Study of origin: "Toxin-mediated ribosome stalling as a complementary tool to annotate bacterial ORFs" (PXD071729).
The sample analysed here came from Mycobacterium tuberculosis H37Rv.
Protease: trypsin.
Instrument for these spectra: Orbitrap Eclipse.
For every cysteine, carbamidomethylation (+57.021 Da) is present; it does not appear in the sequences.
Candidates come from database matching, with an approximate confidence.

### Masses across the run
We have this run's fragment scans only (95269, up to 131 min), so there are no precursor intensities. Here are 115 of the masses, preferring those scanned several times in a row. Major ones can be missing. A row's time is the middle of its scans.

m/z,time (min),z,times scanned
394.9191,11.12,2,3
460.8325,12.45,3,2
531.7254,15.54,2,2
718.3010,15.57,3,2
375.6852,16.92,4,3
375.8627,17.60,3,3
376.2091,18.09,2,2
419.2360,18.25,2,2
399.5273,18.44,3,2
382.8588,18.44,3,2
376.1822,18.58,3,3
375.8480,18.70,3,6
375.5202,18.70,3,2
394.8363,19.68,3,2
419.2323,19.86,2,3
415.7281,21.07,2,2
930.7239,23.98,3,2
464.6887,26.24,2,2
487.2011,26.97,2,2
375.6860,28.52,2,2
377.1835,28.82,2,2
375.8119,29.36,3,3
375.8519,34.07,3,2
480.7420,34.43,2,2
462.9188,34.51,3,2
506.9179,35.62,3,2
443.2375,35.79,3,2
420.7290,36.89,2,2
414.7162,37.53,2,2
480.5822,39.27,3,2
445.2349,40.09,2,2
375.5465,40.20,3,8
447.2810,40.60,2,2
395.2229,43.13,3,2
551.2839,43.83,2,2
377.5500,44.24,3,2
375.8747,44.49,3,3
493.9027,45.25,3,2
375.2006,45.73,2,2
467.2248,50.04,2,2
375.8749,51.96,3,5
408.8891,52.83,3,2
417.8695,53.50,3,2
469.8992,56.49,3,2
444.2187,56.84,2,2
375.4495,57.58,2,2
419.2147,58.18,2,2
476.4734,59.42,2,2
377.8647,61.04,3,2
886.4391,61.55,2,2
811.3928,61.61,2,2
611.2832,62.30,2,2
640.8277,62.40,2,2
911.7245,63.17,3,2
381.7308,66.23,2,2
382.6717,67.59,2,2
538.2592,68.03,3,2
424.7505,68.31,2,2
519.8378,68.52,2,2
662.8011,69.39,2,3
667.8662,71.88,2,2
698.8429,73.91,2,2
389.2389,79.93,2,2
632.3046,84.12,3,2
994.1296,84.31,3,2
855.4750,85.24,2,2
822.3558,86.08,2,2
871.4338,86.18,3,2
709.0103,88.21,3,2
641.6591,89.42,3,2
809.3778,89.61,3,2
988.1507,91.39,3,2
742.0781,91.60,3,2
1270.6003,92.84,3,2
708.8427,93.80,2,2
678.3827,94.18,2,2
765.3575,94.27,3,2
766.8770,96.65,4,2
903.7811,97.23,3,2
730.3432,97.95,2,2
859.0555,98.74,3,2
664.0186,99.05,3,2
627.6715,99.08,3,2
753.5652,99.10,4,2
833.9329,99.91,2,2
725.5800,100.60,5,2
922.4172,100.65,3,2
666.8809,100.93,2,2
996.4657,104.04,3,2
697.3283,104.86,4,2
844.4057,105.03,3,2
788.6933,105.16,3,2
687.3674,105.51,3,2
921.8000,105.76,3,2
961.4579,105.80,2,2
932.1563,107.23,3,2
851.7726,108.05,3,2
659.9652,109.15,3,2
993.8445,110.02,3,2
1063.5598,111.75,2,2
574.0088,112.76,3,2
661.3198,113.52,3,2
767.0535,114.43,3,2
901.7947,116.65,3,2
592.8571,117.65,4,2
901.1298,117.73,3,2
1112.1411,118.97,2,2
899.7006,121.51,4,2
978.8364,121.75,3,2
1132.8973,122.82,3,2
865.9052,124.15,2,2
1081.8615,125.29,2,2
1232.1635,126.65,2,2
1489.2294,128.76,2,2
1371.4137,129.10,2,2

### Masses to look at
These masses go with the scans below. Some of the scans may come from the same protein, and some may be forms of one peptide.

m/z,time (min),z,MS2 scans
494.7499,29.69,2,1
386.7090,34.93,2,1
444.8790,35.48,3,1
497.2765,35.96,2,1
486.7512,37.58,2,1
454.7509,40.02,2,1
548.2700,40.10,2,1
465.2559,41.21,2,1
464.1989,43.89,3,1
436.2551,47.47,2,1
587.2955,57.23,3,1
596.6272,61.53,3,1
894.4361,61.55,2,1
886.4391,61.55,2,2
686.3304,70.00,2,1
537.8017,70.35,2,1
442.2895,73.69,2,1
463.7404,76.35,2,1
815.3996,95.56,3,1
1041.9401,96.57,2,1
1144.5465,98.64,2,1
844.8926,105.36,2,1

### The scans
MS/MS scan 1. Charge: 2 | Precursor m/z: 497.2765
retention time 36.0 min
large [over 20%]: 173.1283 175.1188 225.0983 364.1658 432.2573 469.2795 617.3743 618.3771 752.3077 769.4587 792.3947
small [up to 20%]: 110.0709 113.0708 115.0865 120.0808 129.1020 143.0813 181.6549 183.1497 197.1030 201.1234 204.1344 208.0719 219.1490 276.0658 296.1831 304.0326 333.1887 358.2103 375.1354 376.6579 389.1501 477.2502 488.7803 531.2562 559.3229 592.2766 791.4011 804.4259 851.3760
Interpreted peaks: H immonium at 110.07, y1 at 175.12, a2 at 197.10, b2 at 225.10, y5 at 559.32, y7 at 769.46
Putative IDs:
1. SHPIVAVDR	fairly high
Likely co-fragmented peptide: AAVCDICGK, 2+, precursor 497.23. Ions: b2 at 143.08, y2 at 204.13, y3 at 364.17, y4 at 477.25, y5 at 592.28, y6 at 752.31, y7 at 851.38

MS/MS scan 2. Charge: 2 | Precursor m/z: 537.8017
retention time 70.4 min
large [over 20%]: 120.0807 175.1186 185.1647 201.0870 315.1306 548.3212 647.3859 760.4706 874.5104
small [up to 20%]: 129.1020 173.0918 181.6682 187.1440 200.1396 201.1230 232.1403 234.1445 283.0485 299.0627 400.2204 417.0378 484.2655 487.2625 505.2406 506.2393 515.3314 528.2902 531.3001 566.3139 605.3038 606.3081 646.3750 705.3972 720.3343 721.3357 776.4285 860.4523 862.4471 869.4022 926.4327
Interpreted peaks: a2 at 173.09, y1 at 175.12, b2 at 201.09, b3 at 315.13, y4 at 548.32, y5 at 647.39, y6 at 760.47, y7 at 874.51
Putative IDs:
1. AENIVPLYR	high

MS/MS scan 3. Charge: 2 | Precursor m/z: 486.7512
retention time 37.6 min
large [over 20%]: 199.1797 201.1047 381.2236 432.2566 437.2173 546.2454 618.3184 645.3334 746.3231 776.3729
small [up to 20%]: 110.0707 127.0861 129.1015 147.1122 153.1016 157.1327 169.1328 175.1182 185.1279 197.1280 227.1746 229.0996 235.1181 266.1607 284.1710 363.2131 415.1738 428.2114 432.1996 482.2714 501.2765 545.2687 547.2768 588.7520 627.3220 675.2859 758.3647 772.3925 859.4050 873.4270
Interpreted peaks: H immonium at 110.07, y1-H2O at 129.10, y1 at 147.11, a2 at 169.13, b2 at 197.13, y2-H2O at 266.16, y2 at 284.17, y3-H2O at 363.21, y3 at 381.22, y7-H2O 2+ at 428.21, y7 2+ at 437.22, y4 at 482.27, y5-H2O at 627.32, y5 at 645.33, y6-H2O at 758.36, y6 at 776.37, y7 at 873.43
Putative IDs:
1. VPMYTPHK	high

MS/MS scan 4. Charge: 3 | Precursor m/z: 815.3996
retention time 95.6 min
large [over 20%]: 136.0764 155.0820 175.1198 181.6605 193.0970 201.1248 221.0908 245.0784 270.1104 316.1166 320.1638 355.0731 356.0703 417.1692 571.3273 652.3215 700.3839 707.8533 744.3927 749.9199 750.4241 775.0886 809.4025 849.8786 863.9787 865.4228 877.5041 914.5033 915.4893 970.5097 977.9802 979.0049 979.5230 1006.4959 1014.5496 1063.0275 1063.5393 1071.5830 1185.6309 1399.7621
Interpreted peaks: Y immonium at 136.08, y1 at 175.12, a2 at 193.10, b2 at 221.09, int(AED) at 316.12, b3 at 320.16, y11 2+ at 707.85, precursor-H2O 3+ at 809.40, y14 2+ at 865.42, y16 2+ at 977.98, y17 2+ at 1006.50, y18 2+ at 1063.03
Putative IDs:
1. GYVLGPQAEDNVWDLTPEERR	fairly high

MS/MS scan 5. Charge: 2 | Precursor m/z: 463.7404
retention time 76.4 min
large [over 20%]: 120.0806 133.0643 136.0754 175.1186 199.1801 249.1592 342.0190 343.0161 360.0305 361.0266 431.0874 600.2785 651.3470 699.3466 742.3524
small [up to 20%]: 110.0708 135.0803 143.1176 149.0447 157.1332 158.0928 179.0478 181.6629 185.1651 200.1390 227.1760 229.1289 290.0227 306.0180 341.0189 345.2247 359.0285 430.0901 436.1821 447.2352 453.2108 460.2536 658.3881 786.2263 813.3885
Interpreted peaks: F immonium at 120.08, a2 at 157.13, y1-NH3 at 158.09, y1 at 175.12, y6 at 742.35, y7 at 813.39
Putative IDs:
1. LADFFTGR	medium

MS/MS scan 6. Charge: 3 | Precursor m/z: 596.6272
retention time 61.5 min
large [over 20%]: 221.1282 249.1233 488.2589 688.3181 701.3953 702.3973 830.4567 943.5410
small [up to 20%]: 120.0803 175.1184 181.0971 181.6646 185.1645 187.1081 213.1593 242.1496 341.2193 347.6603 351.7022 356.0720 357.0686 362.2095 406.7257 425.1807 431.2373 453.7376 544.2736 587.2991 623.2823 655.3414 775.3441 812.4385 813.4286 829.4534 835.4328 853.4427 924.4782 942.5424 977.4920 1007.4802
Interpreted peaks: y1 at 175.12, a2 at 185.16, b2 at 213.16, b3 at 341.22, y4 at 431.24, y5 at 488.26, b7 at 655.34, y7-H2O at 775.34, b9-H2O at 835.43, b9 at 853.44, b10 at 924.48
Putative IDs:
1. LVQGGEAPTAASW[Dioxidation]GAANR	low

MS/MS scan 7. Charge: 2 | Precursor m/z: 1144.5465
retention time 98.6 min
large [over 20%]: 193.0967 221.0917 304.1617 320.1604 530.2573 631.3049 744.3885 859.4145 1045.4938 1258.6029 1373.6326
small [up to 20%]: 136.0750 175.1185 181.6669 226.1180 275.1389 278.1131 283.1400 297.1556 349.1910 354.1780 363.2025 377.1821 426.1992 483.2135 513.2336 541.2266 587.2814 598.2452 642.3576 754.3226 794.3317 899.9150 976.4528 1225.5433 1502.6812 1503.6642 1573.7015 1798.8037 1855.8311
Compared with scan 4, the neutral mass is about 156.10 Da lighter. The peaks in common include scan 4's b2, b3 and y1. Shifted by that mass, divided by the ion's charge: that scan's y16 2+ to 899.92 (y15 2+ here).
Interpreted peaks: Y immonium at 136.08, y1 at 175.12, a2 at 193.10, b2 at 221.09, int(PQ) at 226.12, int(GPQ) at 283.14, int(PQA) at 297.16, y2 at 304.16, b3 at 320.16, int(GPQA) at 354.18, int(PQAE) at 426.20, y4-NH3 at 513.23, y4 at 530.26, int(PQAED) at 541.23, y5 at 631.30, y6 at 744.39, y7 at 859.41, y15 2+ at 899.92, y17-NH3 2+ at 976.45, y8 at 1045.49, y10 at 1258.60, y11 at 1373.63, y12 at 1502.68, y13 at 1573.70, y16 at 1855.83
Putative IDs:
1. GYVLGPQAEDNVWDLTPEER	high

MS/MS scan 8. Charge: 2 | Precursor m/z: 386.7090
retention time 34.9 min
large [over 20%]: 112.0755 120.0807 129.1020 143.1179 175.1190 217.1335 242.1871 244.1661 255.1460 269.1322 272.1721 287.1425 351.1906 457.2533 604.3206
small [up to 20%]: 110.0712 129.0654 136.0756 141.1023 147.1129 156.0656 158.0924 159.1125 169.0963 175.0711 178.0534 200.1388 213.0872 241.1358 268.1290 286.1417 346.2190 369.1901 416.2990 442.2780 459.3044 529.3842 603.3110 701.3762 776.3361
Interpreted peaks: F immonium at 120.08, a2 at 141.10, y1-NH3 at 158.09, b2 at 169.10, y1 at 175.12, y2-NH3 at 255.15, y2 at 272.17, y6 2+ at 351.19, b4-H2O at 369.19, y4 at 457.25, y5 at 604.32, y6 at 701.38
Putative IDs:
1. APFANPR	high

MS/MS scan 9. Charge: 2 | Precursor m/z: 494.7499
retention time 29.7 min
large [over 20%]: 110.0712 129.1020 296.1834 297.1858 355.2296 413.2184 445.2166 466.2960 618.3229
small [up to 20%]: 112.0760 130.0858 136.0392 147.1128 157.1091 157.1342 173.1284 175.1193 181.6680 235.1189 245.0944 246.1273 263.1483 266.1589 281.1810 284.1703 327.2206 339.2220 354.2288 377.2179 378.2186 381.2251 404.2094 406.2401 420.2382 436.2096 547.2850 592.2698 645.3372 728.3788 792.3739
Against scan 3, the neutral mass is about 16.00 Da heavier. Recurring here: that scan's y1, y2, y3 and y5. Moved by the same mass, divided by the ion's charge: that scan's y6 to 792.37, y7 2+ to 445.22.
Interpreted peaks: H immonium at 110.07, y1-H2O at 129.10, y1-NH3 at 130.09, y1 at 147.11, y2 at 284.17, y3 at 381.23, y7-CH4SO 2+ at 413.22, y7-H2O 2+ at 436.21, y7 2+ at 445.22, y5 at 645.34, y6-CH4SO at 728.38, y6 at 792.37
Putative IDs:
1. VPM[Oxidation]YTPHK	high

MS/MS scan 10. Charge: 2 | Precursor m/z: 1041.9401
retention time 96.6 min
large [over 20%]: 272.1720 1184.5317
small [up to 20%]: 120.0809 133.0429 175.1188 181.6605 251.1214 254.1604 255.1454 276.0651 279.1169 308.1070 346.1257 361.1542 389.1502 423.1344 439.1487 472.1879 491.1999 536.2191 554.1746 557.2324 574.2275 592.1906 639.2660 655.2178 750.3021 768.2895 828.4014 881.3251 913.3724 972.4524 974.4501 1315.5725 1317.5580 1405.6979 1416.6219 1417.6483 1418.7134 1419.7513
Interpreted peaks: F immonium at 120.08, C(cam) immonium at 133.04, y1 at 175.12, a2 at 251.12, y2-H2O at 254.16, y2-NH3 at 255.15, y2 at 272.17, int(CD) at 276.07, b2 at 279.12, int(FC) at 308.11, int(CDI) at 389.15, int(FCD) at 423.13, b3 at 439.15, int(FCDI) at 536.22, b4 at 554.17, int(PSWAD) at 557.23, b6-H2O at 750.30, y7 at 828.40, y9 at 972.45, y11 at 1184.53, y12 at 1315.57, y13 at 1416.62
Putative IDs:
1. MFCDITMPDGSPSWADPR	high

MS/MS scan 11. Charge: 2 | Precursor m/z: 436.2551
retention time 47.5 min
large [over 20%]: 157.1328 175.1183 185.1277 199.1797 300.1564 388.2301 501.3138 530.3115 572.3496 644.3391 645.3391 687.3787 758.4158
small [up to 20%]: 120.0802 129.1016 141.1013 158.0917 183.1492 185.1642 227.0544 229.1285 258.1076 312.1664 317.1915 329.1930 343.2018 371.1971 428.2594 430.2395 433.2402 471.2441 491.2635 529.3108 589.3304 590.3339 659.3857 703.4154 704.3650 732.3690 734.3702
Interpreted peaks: a2 at 157.13, y1-NH3 at 158.09, y1 at 175.12, b2 at 185.13, y2-NH3 at 229.13, int(ADA) at 258.11, b3 at 300.16, y3 at 317.19, b4 at 371.20, y4 at 388.23, y5 at 501.31, y6 at 572.35, y7 at 687.38, y8 at 758.42
Putative IDs:
1. LADALAAAR	high

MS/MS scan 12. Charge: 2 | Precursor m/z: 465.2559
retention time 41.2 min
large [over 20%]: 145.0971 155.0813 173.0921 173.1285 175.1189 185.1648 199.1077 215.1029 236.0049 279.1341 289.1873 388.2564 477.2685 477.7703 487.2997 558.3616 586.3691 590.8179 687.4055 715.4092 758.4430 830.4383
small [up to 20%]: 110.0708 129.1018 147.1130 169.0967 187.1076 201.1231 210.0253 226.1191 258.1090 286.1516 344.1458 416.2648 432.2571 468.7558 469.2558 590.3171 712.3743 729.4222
Interpreted peaks: y1 at 175.12, a2 at 187.11, b2 at 215.10, y2-NH3 at 286.15, b3 at 344.15, y3 at 416.26, y4 at 487.30, y5 at 586.37, y6 at 715.41, y7 at 830.44
Putative IDs:
1. VDEVALQR	high
Likely co-fragmented peptide: ATAEGLVAAK, 2+, precursor 465.77. Ions: y1 at 147.11, b2 at 173.09, y3 at 289.19, y4 at 388.26, y6 at 558.36, y7 at 687.41, y8 at 758.44

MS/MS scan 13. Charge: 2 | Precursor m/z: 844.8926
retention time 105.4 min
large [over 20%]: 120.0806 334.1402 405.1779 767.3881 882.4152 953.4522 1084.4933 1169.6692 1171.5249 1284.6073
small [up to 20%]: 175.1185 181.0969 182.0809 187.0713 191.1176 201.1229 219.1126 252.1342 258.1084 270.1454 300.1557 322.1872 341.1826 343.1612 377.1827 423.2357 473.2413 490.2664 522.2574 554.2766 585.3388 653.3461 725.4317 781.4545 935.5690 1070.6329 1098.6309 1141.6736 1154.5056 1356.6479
Interpreted peaks: F immonium at 120.08, y1 at 175.12, int(AD) at 187.07, a2 at 191.12, int(LS) at 201.12, b2 at 219.11, int(ADA) at 258.11, int(DAL) at 300.16, y2 at 322.19, b3 at 334.14, a4 at 377.18, b4 at 405.18, y3 at 423.24, y4 at 554.28, y5 at 653.35, y6 at 767.39, y7 at 882.42, y8 at 953.45, y9 at 1084.49, y10-NH3 at 1154.51, y10 at 1171.52, y11 at 1284.61
Putative IDs:
1. FADALSMADNVMTFR	high

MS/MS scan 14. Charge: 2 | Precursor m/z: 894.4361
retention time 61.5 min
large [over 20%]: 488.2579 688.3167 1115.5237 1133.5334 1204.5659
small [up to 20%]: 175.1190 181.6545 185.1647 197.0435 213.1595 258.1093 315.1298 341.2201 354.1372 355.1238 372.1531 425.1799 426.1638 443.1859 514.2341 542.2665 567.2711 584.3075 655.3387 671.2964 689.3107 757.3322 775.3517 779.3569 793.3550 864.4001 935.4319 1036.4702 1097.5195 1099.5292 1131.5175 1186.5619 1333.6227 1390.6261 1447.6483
Interpreted peaks: y1 at 175.12, a2 at 185.16, b2 at 213.16, int(GEA) at 258.11, int(GGEA) at 315.13, b3 at 341.22, int(QGGE) at 372.15, y5 at 488.26, y11 2+ at 567.27, b6 at 584.31, b7 at 655.34, y6-NH3 at 689.31, y7-H2O at 775.35, y16-H2O 2+ at 779.36, y7 at 793.36, y8 at 864.40, y9 at 935.43, y10 at 1036.47, y11-H2O at 1115.52, y11 at 1133.53, y12-H2O at 1186.56, y12 at 1204.57, y13 at 1333.62, y14 at 1390.63, y15 at 1447.65
Putative IDs:
1. LVQGGEAPTAASW[Dioxidation]GAANR	fairly high

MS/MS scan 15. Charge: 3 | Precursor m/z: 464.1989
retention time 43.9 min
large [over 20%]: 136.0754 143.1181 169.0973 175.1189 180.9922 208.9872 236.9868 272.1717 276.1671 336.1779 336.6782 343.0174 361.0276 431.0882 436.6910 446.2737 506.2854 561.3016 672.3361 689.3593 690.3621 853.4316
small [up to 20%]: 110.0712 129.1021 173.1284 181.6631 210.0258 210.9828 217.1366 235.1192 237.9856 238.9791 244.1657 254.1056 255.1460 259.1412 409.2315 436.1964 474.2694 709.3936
Interpreted peaks: H immonium at 110.07, y1 at 175.12
Putative IDs:
1. NDLSWHDCTSR	low

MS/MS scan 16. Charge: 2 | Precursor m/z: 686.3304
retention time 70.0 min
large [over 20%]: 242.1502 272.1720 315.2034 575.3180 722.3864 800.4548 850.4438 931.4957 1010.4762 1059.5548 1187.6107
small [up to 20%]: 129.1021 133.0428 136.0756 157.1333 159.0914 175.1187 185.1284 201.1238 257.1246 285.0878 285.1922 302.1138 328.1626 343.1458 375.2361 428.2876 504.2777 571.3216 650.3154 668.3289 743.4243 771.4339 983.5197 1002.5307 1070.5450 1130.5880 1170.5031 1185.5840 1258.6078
Interpreted peaks: W immonium at 159.09, y1 at 175.12, y2 at 272.17, b2 at 302.11, y5 at 571.32, y7 at 771.43, y9 at 983.52, y10 at 1070.55, y11 at 1185.58
Putative IDs:
1. WDSPDTVIADPR	high
Likely co-fragmented peptide: IAGAGAMGSVELPAK, 2+, precursor 686.37. Ions: b2 at 185.13, b3 at 242.15, y3 at 315.20, y4 at 428.29, y8 at 800.45, y9 at 931.50, y10 at 1002.53, y11 at 1059.55, y12 at 1130.59, y13 at 1187.61

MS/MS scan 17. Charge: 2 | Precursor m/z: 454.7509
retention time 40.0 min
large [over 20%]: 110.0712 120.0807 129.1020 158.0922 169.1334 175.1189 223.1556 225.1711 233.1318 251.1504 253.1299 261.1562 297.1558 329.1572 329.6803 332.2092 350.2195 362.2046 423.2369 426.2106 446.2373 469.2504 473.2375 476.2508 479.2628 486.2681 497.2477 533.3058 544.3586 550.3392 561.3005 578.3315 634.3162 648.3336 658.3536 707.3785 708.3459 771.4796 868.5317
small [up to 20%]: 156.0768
Interpreted peaks: F immonium at 120.08, y1-NH3 at 158.09, y1 at 175.12, y3 at 423.24, precursor-NH3 2+ at 446.24, b4 at 486.27
Putative IDs:
1. RLTDTFR	fairly high
Likely co-fragmented peptide: HLVEVEPAQTGGK, 3+, precursor 455.58. Ions: b2 at 251.15, y3 at 261.16, b3 at 350.22, y4 at 362.20, b4 at 479.26, y6 at 561.30, b5 at 578.33, y7 at 658.35

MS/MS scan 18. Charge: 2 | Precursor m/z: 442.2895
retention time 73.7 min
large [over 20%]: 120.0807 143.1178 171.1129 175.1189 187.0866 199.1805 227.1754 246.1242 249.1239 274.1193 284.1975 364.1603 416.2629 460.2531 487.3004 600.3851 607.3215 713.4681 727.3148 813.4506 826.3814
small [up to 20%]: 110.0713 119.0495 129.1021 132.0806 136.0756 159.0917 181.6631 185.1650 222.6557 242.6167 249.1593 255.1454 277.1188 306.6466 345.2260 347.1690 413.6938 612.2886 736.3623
Interpreted peaks: a2 at 143.12, b2 at 171.11, y1 at 175.12, int(LL-CO) at 199.18, int(LL) at 227.18, b3 at 284.20, y3 at 345.23, y4 at 416.26, y5 at 487.30, y6 at 600.39, y7 at 713.47
Putative IDs:
1. AVLLAAGLR	high

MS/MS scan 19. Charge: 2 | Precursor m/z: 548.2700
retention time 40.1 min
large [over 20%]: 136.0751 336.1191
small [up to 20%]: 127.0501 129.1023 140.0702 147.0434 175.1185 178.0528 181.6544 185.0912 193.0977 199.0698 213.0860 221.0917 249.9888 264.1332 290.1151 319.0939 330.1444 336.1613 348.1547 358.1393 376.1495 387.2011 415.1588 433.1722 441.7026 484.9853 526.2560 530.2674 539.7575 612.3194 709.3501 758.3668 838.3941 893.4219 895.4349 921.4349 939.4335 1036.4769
Interpreted peaks: Y immonium at 136.08, y1 at 175.12, b3 at 387.20, precursor-NH3 2+ at 539.76, y5 at 709.35, b6 at 758.37, y6 at 838.39, b7 at 921.43, y7 at 939.43
Putative IDs:
1. RTEWANYR	high

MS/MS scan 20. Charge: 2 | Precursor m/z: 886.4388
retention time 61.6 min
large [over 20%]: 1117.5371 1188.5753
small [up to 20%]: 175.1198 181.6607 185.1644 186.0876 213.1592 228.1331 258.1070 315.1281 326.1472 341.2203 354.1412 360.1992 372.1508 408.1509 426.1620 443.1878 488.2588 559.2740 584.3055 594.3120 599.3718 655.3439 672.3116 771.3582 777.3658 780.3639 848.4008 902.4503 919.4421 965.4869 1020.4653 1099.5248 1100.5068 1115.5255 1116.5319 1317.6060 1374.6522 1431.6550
Compared with scan 14, this peptide measures about 15.99 Da lighter. The peaks in common include scan 14's b2, b3, b6, b7, y1 and y5. Shifted by that mass, divided by the ion's charge: that scan's y7 to 777.37, y8 to 848.40, y9 to 919.44, y11 to 1117.54, y11 2+ to 559.27.
Interpreted peaks: y1 at 175.12, a2 at 185.16, int(QG) at 186.09, b2 at 213.16, int(VQ) at 228.13, int(GEA) at 258.11, int(GGEA) at 315.13, b3 at 341.22, y3 at 360.20, int(QGGE) at 372.15, y5 at 488.26, y11 2+ at 559.27, b6 at 584.31, b7 at 655.34, y16-H2O 2+ at 771.36, y7 at 777.37, y16 2+ at 780.36, y8 at 848.40, y9 at 919.44, y11-H2O at 1099.52, y11-NH3 at 1100.51, y11 at 1117.54, y12 at 1188.58, y13 at 1317.61, y14 at 1374.65, y15 at 1431.66
Putative IDs:
1. LVQGGEAPTAASW[Oxidation]GAANR	medium

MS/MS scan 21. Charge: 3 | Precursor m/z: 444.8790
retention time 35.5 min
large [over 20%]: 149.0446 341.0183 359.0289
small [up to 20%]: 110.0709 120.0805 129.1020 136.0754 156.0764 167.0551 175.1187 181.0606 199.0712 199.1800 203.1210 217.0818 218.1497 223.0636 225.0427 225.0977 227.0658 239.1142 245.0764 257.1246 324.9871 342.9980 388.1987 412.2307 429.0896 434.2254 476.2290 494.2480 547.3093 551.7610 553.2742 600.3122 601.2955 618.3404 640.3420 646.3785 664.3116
Interpreted peaks: y1 at 175.12, a2 at 203.12, y8 2+ at 494.25, y9 2+ at 551.76, y10 2+ at 601.30
Putative IDs:
1. MVDERDESVPR	fairly high

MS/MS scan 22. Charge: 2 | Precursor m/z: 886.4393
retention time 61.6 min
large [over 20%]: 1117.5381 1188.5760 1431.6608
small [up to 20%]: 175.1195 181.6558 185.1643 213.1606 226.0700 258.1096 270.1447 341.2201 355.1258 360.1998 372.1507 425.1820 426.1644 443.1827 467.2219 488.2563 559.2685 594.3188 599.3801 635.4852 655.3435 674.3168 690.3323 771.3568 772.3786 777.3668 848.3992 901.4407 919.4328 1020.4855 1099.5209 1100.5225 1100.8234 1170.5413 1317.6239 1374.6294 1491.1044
Relative to scan 14, this peptide measures about 15.99 Da lighter. Shared peaks include that scan's b2, b3, b7, y1 and y5. Shifted by that mass: scan 14's y7 to 777.37, y8 to 848.40, y9 to 919.43, y10 to 1020.49, y11 to 1117.54.
Interpreted peaks: y1 at 175.12, a2 at 185.16, b2 at 213.16, int(GEA) at 258.11, int(APT) at 270.14, b3 at 341.22, y3 at 360.20, int(QGGE) at 372.15, y5 at 488.26, y11 2+ at 559.27, b7 at 655.34, y6 at 690.33, y16-H2O 2+ at 771.36, y7 at 777.37, y8 at 848.40, y9-H2O at 901.44, y9 at 919.43, y10 at 1020.49, y11-H2O at 1099.52, y11-NH3 at 1100.52, y11 at 1117.54, y12 at 1188.58, y13 at 1317.62, y14 at 1374.63, y15 at 1431.66
Putative IDs:
1. LVQGGEAPTAASW[Oxidation]GAANR	fairly high

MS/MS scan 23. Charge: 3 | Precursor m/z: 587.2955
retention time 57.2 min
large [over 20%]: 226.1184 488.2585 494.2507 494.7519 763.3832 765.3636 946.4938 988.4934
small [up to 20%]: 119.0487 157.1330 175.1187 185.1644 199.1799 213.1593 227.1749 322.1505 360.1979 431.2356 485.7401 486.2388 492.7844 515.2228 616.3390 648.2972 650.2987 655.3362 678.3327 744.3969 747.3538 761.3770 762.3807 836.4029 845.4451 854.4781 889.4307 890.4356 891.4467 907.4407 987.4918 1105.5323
Compared with scan 22, the neutral mass is about 12.00 Da lighter. The peaks in common include scan 22's b2, b7, y1, y3 and y5. Shifted by that mass: scan 22's y6 to 678.33, y7 to 765.36, y8 to 836.40, y9 to 907.44, y11 to 1105.53.
Interpreted peaks: y1 at 175.12, a2 at 185.16, b2 at 213.16, y3 at 360.20, y4 at 431.24, y5 at 488.26, b7 at 655.34, y6 at 678.33, y7-H2O at 747.35, y7 at 765.36, y8 at 836.40, y9-H2O at 889.43, y9-H2O M+1 at 890.44, y9 at 907.44, y11 at 1105.53
Putative IDs:
1. LVQGGEAPTAASW[Trp->Kynurenin]GAANR	fairly high

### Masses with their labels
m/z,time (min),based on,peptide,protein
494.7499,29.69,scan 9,VPM[Oxidation]YTPHK,glnA2
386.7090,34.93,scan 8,APFANPR,ligA
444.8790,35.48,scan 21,MVDERDESVPR,ligA
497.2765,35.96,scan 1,SHPIVAVDR,Possible secreted protease (P71969)
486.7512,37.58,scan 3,VPMYTPHK,glnA2
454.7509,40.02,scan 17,RLTDTFR,Uncharacterized protein (A0A066RU84)
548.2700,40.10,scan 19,RTEWANYR,glnA2
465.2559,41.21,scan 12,VDEVALQR,ligA
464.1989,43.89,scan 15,NDLSWHDCTSR (uncertain),"Possible secreted protease (P71969), if the peptide is right"
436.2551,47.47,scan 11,LADALAAAR,Possible secreted protease (P71969)
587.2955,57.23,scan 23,LVQGGEAPTAASW[Trp->Kynurenin]GAANR,glnA2
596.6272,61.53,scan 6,LVQGGEAPTAASW[Dioxidation]GAANR (only a guess),"glnA2, if the peptide is right"
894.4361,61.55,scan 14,LVQGGEAPTAASW[Dioxidation]GAANR,glnA2
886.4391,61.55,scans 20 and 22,LVQGGEAPTAASW[Oxidation]GAANR,glnA2
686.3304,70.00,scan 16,WDSPDTVIADPR,sigJ
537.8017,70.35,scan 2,AENIVPLYR,lpqZ
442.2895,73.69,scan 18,AVLLAAGLR,glnA2
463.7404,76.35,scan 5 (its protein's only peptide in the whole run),LADFFTGR (uncertain),"pbpA, if the peptide is right (rests on one peptide)"
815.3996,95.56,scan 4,GYVLGPQAEDNVWDLTPEERR,glnA2
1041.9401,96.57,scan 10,MFCDITMPDGSPSWADPR,glnA2
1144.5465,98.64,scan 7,GYVLGPQAEDNVWDLTPEER,glnA2
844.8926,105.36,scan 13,FADALSMADNVMTFR,glnA2

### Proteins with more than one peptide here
- Scans 1 and 11: 2 peptides of Possible secreted protease (Rv2672, P71969). These scans cover residues 160-168 and 365-373 of its 528 residues. Scan 15 may belong here too.
- Scans 3, 4, 7, 9, 10, 13, 14, 18, 19, 22 and 23: 8 peptides of Glutamine synthetase (glnA2, P9WN37). These scans cover residues 93-110, 201-215, 299-316, 322-329, 351-359, 364-384 and 425-432 of its 446 residues. Scans 6 and 20 may belong here too.
- Scans 8, 12 and 21: 3 peptides of DNA ligase A (ligA, P9WNV1). These scans cover residues 205-211, 301-308 and 600-610 of its 691 residues.